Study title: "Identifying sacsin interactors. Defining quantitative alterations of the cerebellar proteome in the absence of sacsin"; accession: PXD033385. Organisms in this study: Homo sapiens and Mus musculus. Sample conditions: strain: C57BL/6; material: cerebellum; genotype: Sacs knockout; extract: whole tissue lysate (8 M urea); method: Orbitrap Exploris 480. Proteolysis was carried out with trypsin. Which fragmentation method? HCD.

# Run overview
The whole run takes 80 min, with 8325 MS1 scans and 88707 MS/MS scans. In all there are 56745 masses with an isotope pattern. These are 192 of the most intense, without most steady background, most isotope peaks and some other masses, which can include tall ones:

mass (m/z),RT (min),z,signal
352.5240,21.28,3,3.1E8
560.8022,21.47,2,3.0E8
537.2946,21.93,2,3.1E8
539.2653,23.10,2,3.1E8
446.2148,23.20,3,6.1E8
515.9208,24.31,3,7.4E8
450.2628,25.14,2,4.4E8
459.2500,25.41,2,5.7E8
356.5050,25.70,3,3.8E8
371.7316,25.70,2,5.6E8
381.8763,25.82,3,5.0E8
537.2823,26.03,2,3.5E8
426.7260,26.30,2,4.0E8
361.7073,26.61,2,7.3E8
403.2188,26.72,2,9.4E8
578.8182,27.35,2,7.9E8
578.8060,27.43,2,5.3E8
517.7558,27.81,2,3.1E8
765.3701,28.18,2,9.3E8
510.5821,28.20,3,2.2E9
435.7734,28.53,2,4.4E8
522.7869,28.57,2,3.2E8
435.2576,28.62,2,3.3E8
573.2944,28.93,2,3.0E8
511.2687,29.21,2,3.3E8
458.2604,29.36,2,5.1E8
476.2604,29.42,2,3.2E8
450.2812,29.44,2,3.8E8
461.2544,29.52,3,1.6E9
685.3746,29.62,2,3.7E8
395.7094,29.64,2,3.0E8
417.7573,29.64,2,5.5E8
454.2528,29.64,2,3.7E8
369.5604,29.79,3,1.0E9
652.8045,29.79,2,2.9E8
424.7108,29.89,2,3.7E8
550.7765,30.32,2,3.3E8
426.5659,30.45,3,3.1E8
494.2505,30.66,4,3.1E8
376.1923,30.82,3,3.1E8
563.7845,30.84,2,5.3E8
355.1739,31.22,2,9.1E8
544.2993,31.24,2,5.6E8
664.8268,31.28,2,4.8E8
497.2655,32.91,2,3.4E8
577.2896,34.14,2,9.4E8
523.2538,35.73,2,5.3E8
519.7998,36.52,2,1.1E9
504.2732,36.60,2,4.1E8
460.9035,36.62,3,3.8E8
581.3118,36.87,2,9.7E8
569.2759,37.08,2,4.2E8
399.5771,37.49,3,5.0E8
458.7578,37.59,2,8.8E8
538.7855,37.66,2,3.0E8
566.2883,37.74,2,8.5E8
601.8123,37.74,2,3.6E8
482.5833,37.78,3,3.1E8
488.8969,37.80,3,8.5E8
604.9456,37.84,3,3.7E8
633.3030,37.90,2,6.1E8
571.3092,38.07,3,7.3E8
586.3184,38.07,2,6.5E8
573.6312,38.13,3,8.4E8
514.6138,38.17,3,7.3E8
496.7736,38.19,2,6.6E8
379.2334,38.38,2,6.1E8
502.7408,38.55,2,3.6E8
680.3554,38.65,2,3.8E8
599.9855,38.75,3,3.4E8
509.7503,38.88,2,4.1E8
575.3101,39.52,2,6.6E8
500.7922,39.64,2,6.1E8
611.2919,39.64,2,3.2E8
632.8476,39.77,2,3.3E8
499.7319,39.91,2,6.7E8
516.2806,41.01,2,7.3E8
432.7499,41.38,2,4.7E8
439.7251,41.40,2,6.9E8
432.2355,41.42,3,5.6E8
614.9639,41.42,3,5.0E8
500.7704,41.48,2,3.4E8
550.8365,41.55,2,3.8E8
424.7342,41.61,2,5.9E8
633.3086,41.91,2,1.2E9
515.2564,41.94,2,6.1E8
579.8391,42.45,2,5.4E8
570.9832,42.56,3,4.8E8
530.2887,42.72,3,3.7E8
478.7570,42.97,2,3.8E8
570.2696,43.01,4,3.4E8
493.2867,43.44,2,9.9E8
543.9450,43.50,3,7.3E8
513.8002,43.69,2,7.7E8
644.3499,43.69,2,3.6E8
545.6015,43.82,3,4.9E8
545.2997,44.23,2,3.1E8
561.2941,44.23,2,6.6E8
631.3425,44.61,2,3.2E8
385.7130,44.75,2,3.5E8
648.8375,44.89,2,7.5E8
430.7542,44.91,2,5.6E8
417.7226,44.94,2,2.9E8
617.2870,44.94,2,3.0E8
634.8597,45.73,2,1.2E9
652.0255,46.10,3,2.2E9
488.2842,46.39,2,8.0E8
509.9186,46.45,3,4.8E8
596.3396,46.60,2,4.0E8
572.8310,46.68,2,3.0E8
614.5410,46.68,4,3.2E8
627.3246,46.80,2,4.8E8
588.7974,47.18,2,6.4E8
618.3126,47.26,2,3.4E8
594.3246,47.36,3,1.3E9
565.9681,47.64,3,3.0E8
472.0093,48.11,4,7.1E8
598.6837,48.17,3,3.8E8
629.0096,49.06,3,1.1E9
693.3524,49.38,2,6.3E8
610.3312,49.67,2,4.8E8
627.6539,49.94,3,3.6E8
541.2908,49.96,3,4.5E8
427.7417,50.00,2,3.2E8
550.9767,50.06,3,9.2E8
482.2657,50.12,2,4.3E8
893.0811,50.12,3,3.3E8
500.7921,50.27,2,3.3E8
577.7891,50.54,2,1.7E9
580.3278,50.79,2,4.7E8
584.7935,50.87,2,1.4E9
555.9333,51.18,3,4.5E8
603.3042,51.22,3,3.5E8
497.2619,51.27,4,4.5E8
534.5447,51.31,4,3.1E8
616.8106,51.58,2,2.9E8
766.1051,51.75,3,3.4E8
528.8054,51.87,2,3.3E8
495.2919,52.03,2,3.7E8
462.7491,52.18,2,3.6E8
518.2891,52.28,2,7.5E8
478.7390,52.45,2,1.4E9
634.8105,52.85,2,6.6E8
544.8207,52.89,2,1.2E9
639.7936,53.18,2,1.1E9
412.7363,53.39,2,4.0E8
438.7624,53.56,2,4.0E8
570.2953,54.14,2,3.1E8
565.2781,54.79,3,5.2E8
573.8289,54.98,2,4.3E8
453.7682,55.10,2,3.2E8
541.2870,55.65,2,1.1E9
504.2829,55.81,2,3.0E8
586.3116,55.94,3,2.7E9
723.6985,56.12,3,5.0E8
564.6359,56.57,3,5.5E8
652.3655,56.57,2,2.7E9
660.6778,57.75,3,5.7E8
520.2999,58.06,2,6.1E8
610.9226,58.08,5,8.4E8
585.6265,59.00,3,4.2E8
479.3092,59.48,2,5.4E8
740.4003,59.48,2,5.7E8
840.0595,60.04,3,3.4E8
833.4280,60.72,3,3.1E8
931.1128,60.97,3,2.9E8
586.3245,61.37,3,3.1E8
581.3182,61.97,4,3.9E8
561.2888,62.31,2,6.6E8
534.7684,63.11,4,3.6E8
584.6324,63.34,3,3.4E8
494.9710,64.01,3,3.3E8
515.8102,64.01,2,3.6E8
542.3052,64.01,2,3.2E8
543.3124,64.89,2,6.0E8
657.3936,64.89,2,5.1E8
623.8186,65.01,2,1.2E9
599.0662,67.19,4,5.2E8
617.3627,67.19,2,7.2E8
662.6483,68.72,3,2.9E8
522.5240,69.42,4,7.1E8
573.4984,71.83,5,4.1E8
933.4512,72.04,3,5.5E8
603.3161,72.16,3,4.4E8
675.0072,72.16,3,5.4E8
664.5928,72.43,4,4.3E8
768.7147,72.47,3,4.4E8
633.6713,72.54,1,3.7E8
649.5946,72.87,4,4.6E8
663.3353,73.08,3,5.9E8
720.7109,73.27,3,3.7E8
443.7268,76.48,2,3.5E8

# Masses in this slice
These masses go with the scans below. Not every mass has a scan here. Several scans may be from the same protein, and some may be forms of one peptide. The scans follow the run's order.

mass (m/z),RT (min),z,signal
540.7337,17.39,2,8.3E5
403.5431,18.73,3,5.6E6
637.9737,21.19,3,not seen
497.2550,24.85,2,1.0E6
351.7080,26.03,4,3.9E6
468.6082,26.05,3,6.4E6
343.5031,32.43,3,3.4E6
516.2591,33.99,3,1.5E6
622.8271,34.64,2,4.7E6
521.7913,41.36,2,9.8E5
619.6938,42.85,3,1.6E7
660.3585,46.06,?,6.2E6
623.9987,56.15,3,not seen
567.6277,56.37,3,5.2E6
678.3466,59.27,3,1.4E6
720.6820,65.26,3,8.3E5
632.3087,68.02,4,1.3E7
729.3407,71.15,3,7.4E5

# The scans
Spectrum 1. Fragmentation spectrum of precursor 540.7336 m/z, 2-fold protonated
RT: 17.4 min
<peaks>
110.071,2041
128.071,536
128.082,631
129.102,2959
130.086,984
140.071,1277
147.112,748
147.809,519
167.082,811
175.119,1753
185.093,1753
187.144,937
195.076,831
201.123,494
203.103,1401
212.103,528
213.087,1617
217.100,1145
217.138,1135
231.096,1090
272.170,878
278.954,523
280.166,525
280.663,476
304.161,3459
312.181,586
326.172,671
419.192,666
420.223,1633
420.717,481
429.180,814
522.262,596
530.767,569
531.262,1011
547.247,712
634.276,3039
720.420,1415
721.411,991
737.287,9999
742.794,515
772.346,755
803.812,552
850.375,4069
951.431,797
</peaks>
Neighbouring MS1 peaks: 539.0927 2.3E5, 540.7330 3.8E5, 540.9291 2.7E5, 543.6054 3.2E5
Best hit: ETICSQDER
Confidence: 99%
Source protein: Coronin-1C (Coro1c, Q9WUM4)
Peak identities: {"y1": 175.119, "a2": 203.103, "b2-H2O": 213.087, "int. IC": 217.100, "b2": 231.096, "y2": 304.161, "b3-H2O": 326.172, "y3": 419.192, "b4-H2O": 429.180, "y4": 547.247, "y5": 634.276, "y6": 737.287, "y7": 850.375, "y8": 951.431}

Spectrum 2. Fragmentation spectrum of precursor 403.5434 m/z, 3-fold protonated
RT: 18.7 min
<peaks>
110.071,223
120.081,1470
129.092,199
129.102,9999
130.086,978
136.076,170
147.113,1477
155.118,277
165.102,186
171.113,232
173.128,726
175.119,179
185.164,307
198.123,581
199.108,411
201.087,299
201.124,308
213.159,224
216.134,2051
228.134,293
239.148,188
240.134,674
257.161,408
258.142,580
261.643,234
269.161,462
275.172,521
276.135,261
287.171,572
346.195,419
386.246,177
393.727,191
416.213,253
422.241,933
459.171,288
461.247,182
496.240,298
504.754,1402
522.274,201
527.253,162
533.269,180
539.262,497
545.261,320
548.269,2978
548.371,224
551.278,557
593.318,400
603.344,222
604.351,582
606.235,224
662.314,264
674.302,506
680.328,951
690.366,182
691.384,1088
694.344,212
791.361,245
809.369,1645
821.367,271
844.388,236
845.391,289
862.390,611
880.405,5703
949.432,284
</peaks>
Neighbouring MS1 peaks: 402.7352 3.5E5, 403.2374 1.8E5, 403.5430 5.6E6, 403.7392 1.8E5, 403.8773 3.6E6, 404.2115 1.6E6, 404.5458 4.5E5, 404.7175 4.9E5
Best hit: ISKAEEEFQK
Confidence: 99%
Source protein: Amphiphysin (Amph, Q7TQF7)
Peak identities: {"immonium F": 120.081, "y1-H2O": 129.102, "y1-NH3": 130.086, "y1": 147.113, "a2": 173.128, "int. SK-H2O": 198.123, "int. AE": 201.087, "b2": 201.124, "int. SK": 216.134, "y2-H2O": 257.161, "y2-NH3": 258.142, "int. SKA-H2O": 269.161, "y2": 275.172, "int. FQ": 276.135, "int. SKA": 287.171, "int. SKAE": 416.213, "y3": 422.241, "int. AEEE": 459.171, "y8-NH3++": 496.240, "y8++": 504.754, "y4-H2O": 533.269, "y9-H2O++": 539.262, "y9++": 548.269, "y4": 551.278, "y5-H2O": 662.314, "y5": 680.328, "y6-H2O": 791.361, "y6": 809.369, "y7-H2O": 862.390, "y7": 880.405}

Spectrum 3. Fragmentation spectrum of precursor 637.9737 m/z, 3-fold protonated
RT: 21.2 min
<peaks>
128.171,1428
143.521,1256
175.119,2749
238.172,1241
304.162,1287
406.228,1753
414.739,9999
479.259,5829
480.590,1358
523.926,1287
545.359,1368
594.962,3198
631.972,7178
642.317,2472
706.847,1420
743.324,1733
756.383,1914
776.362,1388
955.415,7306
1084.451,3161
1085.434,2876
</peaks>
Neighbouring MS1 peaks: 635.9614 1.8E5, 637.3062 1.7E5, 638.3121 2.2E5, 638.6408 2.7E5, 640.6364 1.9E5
Best hit: ERDVENPDEPREGITR
Confidence: 90%
Source protein: a variant or close relative of Rab3 GTPase-activating protein non-catalytic subunit (Rab3gap2, Q8BMG7)
Peak identities: {"y1": 175.119, "y7-NH3++": 406.228, "y7++": 414.739, "y8++": 479.259, "y15+++": 594.962, "p-H2O+++": 631.972, "y11++": 642.317, "y12++": 706.847, "b6": 743.324, "y13++": 756.383, "b8": 955.415, "b9": 1084.451}

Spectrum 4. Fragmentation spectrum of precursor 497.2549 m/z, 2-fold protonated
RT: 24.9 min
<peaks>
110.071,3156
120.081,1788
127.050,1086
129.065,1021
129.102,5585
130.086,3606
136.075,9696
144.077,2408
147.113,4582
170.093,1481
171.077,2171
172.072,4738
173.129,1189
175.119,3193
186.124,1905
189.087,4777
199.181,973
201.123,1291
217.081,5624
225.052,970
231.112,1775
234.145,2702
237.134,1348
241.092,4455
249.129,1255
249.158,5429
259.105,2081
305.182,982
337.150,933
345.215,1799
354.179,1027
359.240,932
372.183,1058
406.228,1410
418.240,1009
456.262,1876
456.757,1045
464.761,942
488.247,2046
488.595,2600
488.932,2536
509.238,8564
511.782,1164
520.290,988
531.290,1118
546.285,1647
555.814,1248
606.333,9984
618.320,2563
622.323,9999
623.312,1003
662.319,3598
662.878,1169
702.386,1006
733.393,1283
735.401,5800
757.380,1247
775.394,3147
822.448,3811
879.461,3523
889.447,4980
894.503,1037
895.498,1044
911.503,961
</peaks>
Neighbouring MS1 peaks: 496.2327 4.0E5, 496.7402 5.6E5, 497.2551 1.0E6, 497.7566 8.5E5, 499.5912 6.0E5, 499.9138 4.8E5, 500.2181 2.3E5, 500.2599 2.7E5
Best hit: NGSLICTASK
Confidence: 99%
Source protein: Coronin-1C (Coro1c, Q9WUM4)
Peak identities: {"y1-H2O": 129.102, "y1-NH3": 130.086, "a2": 144.077, "y1": 147.113, "b2": 172.072, "a3": 231.112, "y2": 234.145, "b3-H2O": 241.092, "b3": 259.105, "y3": 305.182, "b4-H2O": 354.179, "b4": 372.183, "y4": 406.228, "p-H2O++": 488.247, "y5": 509.238, "y6": 622.323, "y7": 735.401, "y8": 822.448, "y9": 879.461}

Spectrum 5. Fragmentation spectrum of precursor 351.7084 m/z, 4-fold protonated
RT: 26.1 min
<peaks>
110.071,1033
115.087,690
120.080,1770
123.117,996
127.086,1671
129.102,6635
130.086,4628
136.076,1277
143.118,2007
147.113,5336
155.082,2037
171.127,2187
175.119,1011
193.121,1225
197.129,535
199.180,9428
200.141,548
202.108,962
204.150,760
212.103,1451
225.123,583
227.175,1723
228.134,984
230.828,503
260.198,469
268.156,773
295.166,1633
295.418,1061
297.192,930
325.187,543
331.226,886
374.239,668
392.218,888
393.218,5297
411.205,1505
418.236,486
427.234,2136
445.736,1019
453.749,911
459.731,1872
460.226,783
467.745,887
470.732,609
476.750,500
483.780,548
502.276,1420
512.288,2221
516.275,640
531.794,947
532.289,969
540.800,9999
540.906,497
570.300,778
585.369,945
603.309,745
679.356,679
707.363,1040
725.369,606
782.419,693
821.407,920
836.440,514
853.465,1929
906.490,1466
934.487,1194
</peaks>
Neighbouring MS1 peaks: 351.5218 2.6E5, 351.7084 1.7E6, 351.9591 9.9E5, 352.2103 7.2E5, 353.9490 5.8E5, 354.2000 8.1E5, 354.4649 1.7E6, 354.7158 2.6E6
Best hit: IIPGGIADRHGGLK
Confidence: 99%
Source protein: Protein lin-7 homolog C (Lin7c, O88952)
Peak identities: {"immonium H": 110.071, "int. PG-CO": 127.086, "y1-H2O": 129.102, "y1-NH3": 130.086, "y1": 147.113, "int. PG": 155.082, "a2": 199.180, "int. PGG": 212.103, "b2": 227.175, "int. GGI": 228.134, "y2": 260.198, "y12++++": 295.166, "y12++++ isotope": 295.418, "int. IPGG": 325.187, "y4": 374.239, "y12+++": 393.218, "y8++": 427.234, "y9++": 483.780, "y10++": 512.288, "y11-H2O++": 531.794, "y11-NH3++": 532.289, "y11++": 540.800, "y7": 782.419, "y8-NH3": 836.440, "y8": 853.465}

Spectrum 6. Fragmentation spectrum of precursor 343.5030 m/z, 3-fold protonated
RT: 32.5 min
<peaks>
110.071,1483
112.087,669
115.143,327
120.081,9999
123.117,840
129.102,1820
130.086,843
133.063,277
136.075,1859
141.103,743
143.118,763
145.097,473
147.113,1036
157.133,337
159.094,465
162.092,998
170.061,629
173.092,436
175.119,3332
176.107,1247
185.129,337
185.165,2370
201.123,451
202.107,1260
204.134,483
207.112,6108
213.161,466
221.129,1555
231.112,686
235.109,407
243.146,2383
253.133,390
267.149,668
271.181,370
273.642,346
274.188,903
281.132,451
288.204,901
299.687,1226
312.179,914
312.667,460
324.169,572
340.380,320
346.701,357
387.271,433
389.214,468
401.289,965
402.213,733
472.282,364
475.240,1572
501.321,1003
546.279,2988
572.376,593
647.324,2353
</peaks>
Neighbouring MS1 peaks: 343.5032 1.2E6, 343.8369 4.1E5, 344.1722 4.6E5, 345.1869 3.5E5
Best hit: SFFTAYHR
Confidence: 99%
Source protein: Fructosamine-3-kinase (Fn3k, Q9ER35)
Peak identities: {"immonium H": 110.071, "immonium R-NH3": 112.087, "immonium F": 120.081, "immonium Y": 136.075, "int. TA-CO": 145.097, "int. TA": 173.092, "y1": 175.119, "a2": 207.112, "b2": 235.109, "y4++": 273.642, "y2": 312.179, "y5++": 324.169, "y3": 475.240, "y4": 546.279, "y5": 647.324}

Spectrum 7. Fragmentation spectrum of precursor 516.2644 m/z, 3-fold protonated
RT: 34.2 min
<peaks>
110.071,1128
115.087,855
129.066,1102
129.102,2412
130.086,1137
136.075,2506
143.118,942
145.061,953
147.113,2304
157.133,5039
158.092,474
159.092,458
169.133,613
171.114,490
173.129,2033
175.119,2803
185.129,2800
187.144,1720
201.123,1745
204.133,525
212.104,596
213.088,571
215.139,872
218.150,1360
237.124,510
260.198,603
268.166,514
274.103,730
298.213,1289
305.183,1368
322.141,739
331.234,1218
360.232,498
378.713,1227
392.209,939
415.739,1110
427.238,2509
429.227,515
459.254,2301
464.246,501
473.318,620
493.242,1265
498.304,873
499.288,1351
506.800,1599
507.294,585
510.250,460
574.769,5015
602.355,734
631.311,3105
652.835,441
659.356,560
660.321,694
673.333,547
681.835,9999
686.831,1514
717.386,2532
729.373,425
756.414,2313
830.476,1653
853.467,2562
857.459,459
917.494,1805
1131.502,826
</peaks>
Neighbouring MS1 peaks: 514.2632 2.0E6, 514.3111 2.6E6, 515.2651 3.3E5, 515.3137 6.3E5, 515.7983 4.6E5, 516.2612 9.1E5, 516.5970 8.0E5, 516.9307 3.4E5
Best hit: ALTLYSDRYTTSR
Confidence: 99%
Source protein: Store-operated calcium entry-associated regulatory factor (Saraf, Q8R3Q0)
Peak identities: {"immonium Y": 136.075, "a2": 157.133, "y1-NH3": 158.092, "y1": 175.119, "b2": 185.129, "int. LT-CO": 187.144, "int. LT": 215.139, "b3-H2O": 268.166, "y6++": 392.209, "y4": 464.246, "y8++": 493.242, "y9++": 574.769, "y10++": 631.311, "y11++": 681.835, "y12-H2O++": 729.373, "y9-NH3": 1131.502}

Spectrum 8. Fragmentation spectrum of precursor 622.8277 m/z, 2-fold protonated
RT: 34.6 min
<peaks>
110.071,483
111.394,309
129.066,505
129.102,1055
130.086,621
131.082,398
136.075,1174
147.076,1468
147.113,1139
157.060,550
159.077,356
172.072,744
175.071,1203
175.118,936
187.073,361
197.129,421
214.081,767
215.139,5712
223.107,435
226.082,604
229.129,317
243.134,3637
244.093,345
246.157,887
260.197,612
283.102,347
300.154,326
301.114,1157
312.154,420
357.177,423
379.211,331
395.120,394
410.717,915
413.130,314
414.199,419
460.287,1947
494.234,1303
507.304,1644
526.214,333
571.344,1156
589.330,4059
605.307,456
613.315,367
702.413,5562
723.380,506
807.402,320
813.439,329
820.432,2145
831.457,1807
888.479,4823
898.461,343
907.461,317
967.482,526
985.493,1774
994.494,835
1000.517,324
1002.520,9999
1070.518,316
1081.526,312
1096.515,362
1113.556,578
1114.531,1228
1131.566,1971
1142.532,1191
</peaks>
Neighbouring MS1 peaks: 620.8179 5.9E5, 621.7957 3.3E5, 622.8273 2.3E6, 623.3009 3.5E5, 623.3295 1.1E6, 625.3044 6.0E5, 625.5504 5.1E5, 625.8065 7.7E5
Best hit: LENGEIETIAR
Confidence: 99%
Source protein: Adipocyte plasma membrane-associated protein (Apmap, Q9D7N9)
Peak identities: {"int. GE-CO": 159.077, "int. NG": 172.072, "y1": 175.118, "int. GE": 187.073, "a2": 215.139, "int. EN-H2O": 226.082, "y2-NH3": 229.129, "b2": 243.134, "int. EN": 244.093, "y2": 246.157, "int. ENG-H2O": 283.102, "int. GEI": 300.154, "int. ENG": 301.114, "b3": 357.177, "b4": 414.199, "y4": 460.287, "b5-NH3": 526.214, "y5": 589.330, "y6": 702.413, "y7-H2O": 813.439, "y7": 831.457, "y8": 888.479, "y9-NH3": 985.493, "y9": 1002.520, "y10-H2O": 1113.556, "y10-NH3": 1114.531, "y10": 1131.566}

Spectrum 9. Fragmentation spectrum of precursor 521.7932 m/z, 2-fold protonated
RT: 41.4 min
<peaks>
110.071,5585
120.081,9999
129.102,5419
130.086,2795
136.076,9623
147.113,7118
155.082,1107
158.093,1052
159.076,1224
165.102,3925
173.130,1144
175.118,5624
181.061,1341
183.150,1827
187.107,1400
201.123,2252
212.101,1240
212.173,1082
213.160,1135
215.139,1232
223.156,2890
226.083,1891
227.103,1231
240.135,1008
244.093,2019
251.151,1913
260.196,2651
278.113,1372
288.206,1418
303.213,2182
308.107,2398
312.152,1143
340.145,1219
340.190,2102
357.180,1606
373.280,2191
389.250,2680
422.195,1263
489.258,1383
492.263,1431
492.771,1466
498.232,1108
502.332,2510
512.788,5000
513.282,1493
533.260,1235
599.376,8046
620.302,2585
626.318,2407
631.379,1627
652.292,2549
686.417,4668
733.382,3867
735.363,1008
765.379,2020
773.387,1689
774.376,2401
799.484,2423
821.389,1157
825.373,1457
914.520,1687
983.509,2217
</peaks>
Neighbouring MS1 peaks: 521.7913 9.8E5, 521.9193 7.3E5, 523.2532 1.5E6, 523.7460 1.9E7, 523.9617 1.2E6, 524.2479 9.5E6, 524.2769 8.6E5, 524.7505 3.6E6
Best hit: QDLSPELLK
Confidence: 99%
Source protein: Rab3 GTPase-activating protein non-catalytic subunit (Rab3gap2, Q8BMG7)
Peak identities: {"y1-H2O": 129.102, "y1-NH3": 130.086, "y1": 147.113, "b2-H2O": 226.083, "b2": 244.093, "y2": 260.196, "b3-NH3": 340.145, "int. PEL": 340.190, "b3": 357.180, "y3": 373.280, "y4": 502.332, "p-H2O++": 512.788, "p-NH3++": 513.282, "y5": 599.376, "b6-H2O": 652.292, "y6": 686.417, "b7-H2O": 765.379, "y7": 799.484, "y8": 914.520}

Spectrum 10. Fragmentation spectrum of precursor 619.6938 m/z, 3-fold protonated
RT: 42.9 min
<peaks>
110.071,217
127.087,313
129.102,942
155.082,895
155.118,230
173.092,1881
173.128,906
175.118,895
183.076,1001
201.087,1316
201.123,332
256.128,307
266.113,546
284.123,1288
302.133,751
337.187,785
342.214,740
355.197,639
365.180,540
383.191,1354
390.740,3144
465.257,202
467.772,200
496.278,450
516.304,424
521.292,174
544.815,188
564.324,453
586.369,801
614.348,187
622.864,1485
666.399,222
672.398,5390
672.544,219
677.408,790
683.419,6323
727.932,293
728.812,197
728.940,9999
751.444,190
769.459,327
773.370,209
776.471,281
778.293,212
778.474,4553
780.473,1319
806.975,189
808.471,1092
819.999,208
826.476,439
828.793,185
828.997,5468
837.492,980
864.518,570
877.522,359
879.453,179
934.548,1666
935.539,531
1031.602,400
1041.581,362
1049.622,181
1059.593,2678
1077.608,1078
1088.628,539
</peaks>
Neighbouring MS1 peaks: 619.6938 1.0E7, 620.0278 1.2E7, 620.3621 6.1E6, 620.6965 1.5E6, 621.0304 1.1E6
Best hit: EATVLVRGPPGPPGGVVVR
Confidence: 99%
Source protein: Contactin-2 (Cntn2, Q61330)
Peak identities: {"int. GP-CO": 127.087, "int. GP": 155.082, "a2": 173.092, "int. TV-CO": 173.128, "y1": 175.118, "b2-H2O": 183.076, "b2": 201.087, "int. TV": 201.123, "b3-H2O": 284.123, "b3": 302.133, "y7++": 342.214, "b4-H2O": 383.191, "y8++": 390.740, "y10++": 467.772, "b5-H2O": 496.278, "y11++": 516.304, "y12++": 544.815, "y6": 586.369, "y13-NH3++": 614.348, "y13++": 622.864, "y7-NH3": 666.399, "y14++": 672.398, "y7": 683.419, "y15++": 728.940, "b7-H2O": 751.444, "b7": 769.459, "y16++": 778.474, "y8": 780.473, "b8-H2O": 808.471, "y17-H2O++": 819.999, "b8": 826.476, "y17++": 828.997, "y9": 837.492, "y18++": 864.518, "y10": 934.548, "y11": 1031.602, "b11-H2O": 1059.593, "b11": 1077.608, "y12": 1088.628}

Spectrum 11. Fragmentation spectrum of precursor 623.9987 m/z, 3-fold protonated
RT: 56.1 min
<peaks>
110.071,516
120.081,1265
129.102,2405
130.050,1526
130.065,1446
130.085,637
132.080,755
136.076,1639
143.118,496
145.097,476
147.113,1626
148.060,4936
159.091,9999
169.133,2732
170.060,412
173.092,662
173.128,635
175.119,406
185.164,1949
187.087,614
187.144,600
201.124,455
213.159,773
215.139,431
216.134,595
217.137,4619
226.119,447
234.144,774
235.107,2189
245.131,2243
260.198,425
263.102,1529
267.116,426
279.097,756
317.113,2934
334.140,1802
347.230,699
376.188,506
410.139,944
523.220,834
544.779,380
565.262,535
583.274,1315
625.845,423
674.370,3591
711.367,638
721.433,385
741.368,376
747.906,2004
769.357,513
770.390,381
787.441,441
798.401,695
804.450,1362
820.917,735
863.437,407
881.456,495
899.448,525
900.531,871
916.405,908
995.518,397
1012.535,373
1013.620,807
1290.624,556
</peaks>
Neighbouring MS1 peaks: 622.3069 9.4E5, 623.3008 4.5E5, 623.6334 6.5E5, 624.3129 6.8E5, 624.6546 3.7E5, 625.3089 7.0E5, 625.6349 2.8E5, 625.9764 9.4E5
Best hit: DFLFPHLREETPGALK
Confidence: 90%
Source protein: Rab3 GTPase-activating protein non-catalytic subunit (Rab3gap2, Q8BMG7)
Peak identities: {"immonium H": 110.071, "immonium F": 120.081, "y1-H2O": 129.102, "y1-NH3": 130.085, "y1": 147.113, "int. PGA": 226.119, "a2": 235.107, "y2": 260.198, "b2": 263.102, "b3": 376.188, "y11++": 625.845, "y12++": 674.370, "y13++": 747.906, "b13++": 770.390, "y14++": 804.450}

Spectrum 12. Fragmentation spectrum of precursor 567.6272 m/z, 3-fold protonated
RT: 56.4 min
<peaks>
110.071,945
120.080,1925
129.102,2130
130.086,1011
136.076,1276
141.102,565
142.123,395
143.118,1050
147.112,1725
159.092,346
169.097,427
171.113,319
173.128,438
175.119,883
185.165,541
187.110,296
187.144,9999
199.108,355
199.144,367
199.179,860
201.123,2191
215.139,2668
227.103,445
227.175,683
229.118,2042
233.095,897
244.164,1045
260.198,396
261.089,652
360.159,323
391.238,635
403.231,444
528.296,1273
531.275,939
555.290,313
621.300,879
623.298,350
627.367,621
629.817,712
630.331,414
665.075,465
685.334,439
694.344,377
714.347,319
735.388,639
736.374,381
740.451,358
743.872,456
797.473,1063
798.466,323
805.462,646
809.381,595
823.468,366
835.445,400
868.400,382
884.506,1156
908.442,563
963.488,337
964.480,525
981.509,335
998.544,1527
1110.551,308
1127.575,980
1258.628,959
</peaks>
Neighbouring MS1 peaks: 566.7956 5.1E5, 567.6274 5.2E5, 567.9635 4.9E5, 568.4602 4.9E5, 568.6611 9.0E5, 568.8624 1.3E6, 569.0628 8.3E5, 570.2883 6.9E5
Best hit: TIVEMENSGLVHMLK
Confidence: 99%
Source protein: Cullin-3 (Cul3, Q9JLV5)
Peak identities: {"immonium H": 110.071, "y1-H2O": 129.102, "y1-NH3": 130.086, "int. GL-CO": 143.118, "y1": 147.112, "int. GL": 171.113, "a2": 187.144, "int. VE-CO": 201.123, "b2": 215.139, "int. VE": 229.118, "int. EM-CO": 233.095, "y2": 260.198, "int. EM": 261.089, "int. VEM": 360.159, "y3": 391.238, "y4": 528.296, "y10-H2O++": 555.290, "y11-NH3++": 621.300, "y5": 627.367, "y11++": 629.817, "y12++": 694.344, "y6": 740.451, "y13++": 743.872, "y7": 797.473, "y8": 884.506, "y9-NH3": 981.509, "y9": 998.544, "y10-NH3": 1110.551, "y10": 1127.575, "y11": 1258.628}

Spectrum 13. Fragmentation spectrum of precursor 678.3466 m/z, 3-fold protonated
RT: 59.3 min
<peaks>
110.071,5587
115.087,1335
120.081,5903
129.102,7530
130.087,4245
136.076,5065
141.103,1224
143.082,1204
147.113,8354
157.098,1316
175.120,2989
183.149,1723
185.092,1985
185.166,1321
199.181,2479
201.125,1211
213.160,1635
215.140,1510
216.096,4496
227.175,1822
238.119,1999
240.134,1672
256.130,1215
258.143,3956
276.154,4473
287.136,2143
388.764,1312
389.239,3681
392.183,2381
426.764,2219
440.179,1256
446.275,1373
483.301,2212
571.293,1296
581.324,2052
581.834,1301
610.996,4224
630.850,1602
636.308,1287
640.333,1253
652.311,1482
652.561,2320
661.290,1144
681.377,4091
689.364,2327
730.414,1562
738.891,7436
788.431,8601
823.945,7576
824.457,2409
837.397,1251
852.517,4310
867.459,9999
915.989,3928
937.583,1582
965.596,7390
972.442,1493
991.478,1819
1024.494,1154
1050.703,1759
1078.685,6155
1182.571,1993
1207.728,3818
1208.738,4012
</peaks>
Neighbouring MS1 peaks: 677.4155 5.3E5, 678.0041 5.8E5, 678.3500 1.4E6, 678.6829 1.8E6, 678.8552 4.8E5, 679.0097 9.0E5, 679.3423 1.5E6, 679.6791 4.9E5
Best hit: DSPSAVDTVPLSRFDSALR
Confidence: 99%
Source protein: GDP-D-glucose phosphorylase 1 (Gdpgp1, Q3TLS3)
Peak identities: {"immonium F": 120.081, "y1": 175.120, "int. PSA-H2O": 238.119, "int. SAV-H2O": 240.134, "int. PSA": 256.130, "int. SAV": 258.143, "b5-H2O": 440.179, "y4": 446.275, "y10++": 581.324, "y17+++": 610.996, "y11++": 630.850, "y12++": 681.377, "y13++": 738.891, "y14++": 788.431, "y15++": 823.945, "y16++": 867.459, "y17++": 915.989}

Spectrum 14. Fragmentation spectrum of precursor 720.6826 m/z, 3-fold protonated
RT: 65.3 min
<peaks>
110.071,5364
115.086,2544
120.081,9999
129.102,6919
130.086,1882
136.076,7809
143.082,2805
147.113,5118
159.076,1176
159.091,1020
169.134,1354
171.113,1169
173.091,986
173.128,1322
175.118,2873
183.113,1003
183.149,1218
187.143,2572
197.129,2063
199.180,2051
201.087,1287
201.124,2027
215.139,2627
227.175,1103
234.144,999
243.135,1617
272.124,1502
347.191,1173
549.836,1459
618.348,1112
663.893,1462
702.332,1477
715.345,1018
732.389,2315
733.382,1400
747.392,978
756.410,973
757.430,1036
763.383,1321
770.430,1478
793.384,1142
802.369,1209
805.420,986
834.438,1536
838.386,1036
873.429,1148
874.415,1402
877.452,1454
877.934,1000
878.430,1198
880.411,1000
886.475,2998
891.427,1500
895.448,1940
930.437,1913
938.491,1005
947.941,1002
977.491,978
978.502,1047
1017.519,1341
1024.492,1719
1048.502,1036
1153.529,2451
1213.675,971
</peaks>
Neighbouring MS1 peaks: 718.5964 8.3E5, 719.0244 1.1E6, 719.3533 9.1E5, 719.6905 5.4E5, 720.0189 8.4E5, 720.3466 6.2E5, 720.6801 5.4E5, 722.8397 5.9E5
Best hit: QLQEFSSAIEEYNSALAEK selected as M+3
Confidence: 90%
Source protein: Centromere/kinetochore protein zw10 homolog (Zw10, O54692)
Peak identities: {"immonium F": 120.081, "y1-H2O": 129.102, "y1-NH3": 130.086, "immonium Y": 136.076, "y1": 147.113, "y3": 347.191, "y6": 618.348, "b6-H2O": 715.345, "y7": 732.389, "b7-H2O": 802.369, "y8-H2O": 877.452, "y8-NH3": 878.430, "b8": 891.427, "y8": 895.448, "y9": 1024.492, "y10": 1153.529}

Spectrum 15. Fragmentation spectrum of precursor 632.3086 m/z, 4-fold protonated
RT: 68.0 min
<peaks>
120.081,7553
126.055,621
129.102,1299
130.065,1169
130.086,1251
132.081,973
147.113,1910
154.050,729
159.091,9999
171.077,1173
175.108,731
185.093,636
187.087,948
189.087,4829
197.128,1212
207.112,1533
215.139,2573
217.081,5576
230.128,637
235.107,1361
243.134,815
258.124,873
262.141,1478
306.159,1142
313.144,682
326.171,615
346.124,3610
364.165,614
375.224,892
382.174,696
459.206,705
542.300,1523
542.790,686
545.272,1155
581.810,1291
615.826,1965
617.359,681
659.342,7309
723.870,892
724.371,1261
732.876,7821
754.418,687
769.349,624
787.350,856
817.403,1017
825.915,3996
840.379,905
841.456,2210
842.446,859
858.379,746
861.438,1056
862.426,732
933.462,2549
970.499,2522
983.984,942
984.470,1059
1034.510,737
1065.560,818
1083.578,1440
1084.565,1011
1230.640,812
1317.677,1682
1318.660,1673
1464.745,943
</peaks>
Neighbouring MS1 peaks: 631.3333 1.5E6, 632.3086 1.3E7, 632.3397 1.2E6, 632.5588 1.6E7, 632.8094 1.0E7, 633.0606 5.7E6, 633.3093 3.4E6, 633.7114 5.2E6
Best hit: SEEITTGSAWFSFLESHNKLDK
Confidence: 99%
Source protein: Astrocytic phosphoprotein PEA-15 (Pea15, Q62048)
Peak identities: {"immonium F": 120.081, "y1-H2O": 129.102, "y1-NH3": 130.086, "y1": 147.113, "immonium W": 159.091, "a2": 189.087, "int. IT-H2O": 197.128, "int. FS-CO": 207.112, "int. IT": 215.139, "b2": 217.081, "int. AW-CO": 230.128, "int. FS": 235.107, "int. EI": 243.134, "int. AW": 258.124, "y2": 262.141, "b3": 346.124, "int. FSF-H2O": 364.165, "y3": 375.224, "int. FSF": 382.174, "b4": 459.206, "y10++": 615.826, "y5": 617.359, "y11++": 659.342, "y12-H2O++": 723.870, "y12-H2O++ isotope": 724.371, "y12++": 732.876, "y6": 754.418, "b8-H2O": 787.350, "y13-NH3++": 817.403, "y13++": 825.915, "y7": 841.456, "b9-H2O": 858.379, "y14++": 861.438, "y16++": 933.462, "y8": 970.499, "y17++": 983.984, "y18++": 1034.510, "y9-H2O": 1065.560, "y9": 1083.578, "y10": 1230.640, "y11": 1317.677, "y12": 1464.745}

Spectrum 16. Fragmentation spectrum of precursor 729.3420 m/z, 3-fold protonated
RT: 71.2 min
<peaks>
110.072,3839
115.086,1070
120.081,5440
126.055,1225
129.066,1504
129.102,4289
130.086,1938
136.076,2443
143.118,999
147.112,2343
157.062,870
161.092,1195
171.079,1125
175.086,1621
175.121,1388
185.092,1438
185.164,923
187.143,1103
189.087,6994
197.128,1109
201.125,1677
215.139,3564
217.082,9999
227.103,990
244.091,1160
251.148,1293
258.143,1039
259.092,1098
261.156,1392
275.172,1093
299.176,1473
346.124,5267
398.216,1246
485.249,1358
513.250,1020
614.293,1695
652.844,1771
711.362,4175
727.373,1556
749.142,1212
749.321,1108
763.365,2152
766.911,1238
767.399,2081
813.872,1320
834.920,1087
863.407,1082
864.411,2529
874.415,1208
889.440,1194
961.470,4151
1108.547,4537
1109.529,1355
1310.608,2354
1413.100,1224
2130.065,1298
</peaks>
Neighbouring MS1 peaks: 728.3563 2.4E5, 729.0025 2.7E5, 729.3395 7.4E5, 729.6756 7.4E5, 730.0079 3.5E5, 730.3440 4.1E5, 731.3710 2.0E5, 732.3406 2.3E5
Against scan 15, the neutral mass is about 340.20 Da lighter. Recurring here: scan 15's b2, b3 and y1. Shifted by that mass, divided by the ion's charge: scan 15's y16++ to 763.365 (y13++ here), y17++ to 813.872 (y14++ here), y18++ to 864.411 (y15++ here).
Best hit: SEEITTGSAW(+15.99)FSFLESHNK
Confidence: 90%
Source protein: Astrocytic phosphoprotein PEA-15 (Pea15, Q62048)
Peak identities: {"immonium H": 110.072, "immonium F": 120.081, "y1-H2O": 129.102, "y1-NH3": 130.086, "y1": 147.112, "int. IT-CO": 187.143, "a2": 189.087, "int. IT-H2O": 197.128, "int. IT": 215.139, "b2": 217.082, "int. EE": 259.092, "y2": 261.156, "b3": 346.124, "y3": 398.216, "y4": 485.249, "y5": 614.293, "y6": 727.373, "y13++": 763.365, "y14++": 813.872, "y15++": 864.411, "y8": 961.470, "y9": 1108.547, "y10": 1310.608}

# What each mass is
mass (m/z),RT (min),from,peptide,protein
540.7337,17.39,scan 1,ETICSQDER,Coro1c
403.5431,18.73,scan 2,ISKAEEEFQK,Amph
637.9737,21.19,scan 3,ERDVENPDEPREGITR,a variant or close relative of Rab3gap2
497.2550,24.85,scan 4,NGSLICTASK,Coro1c
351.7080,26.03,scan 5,IIPGGIADRHGGLK,Lin7c
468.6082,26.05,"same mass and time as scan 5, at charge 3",IIPGGIADRHGGLK,Lin7c
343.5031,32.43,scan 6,SFFTAYHR,Fn3k
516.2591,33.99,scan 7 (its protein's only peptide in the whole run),ALTLYSDRYTTSR,Saraf (rests on one peptide)
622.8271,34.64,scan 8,LENGEIETIAR,Apmap
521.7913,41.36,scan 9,QDLSPELLK,Rab3gap2
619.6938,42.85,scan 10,EATVLVRGPPGPPGGVVVR,Cntn2
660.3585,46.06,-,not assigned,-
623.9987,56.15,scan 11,DFLFPHLREETPGALK,Rab3gap2
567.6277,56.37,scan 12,TIVEMENSGLVHMLK,Cul3
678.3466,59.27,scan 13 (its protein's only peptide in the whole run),DSPSAVDTVPLSRFDSALR,Gdpgp1 (rests on one peptide)
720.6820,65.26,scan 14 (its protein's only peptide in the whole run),QLQEFSSAIEEYNSALAEK selected as M+3,Zw10 (rests on one peptide)
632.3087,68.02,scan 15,SEEITTGSAWFSFLESHNKLDK,Pea15
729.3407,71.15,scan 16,SEEITTGSAW(+15.99)FSFLESHNK,Pea15

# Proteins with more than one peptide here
- Scans 1 and 4: 2 peptides of Coronin-1C (Coro1c, Q9WUM4). These scans cover residues 185-194 and 453-461 of its 474 residues.
- Scans 3, 9 and 11: 3 peptides of Rab3 GTPase-activating protein non-catalytic subunit (Rab3gap2, Q8BMG7) or of its close relatives.
- Scans 15 and 16: 2 peptides of Astrocytic phosphoprotein PEA-15 (Pea15, Q62048). These scans cover residues 36-57 of its 130 residues.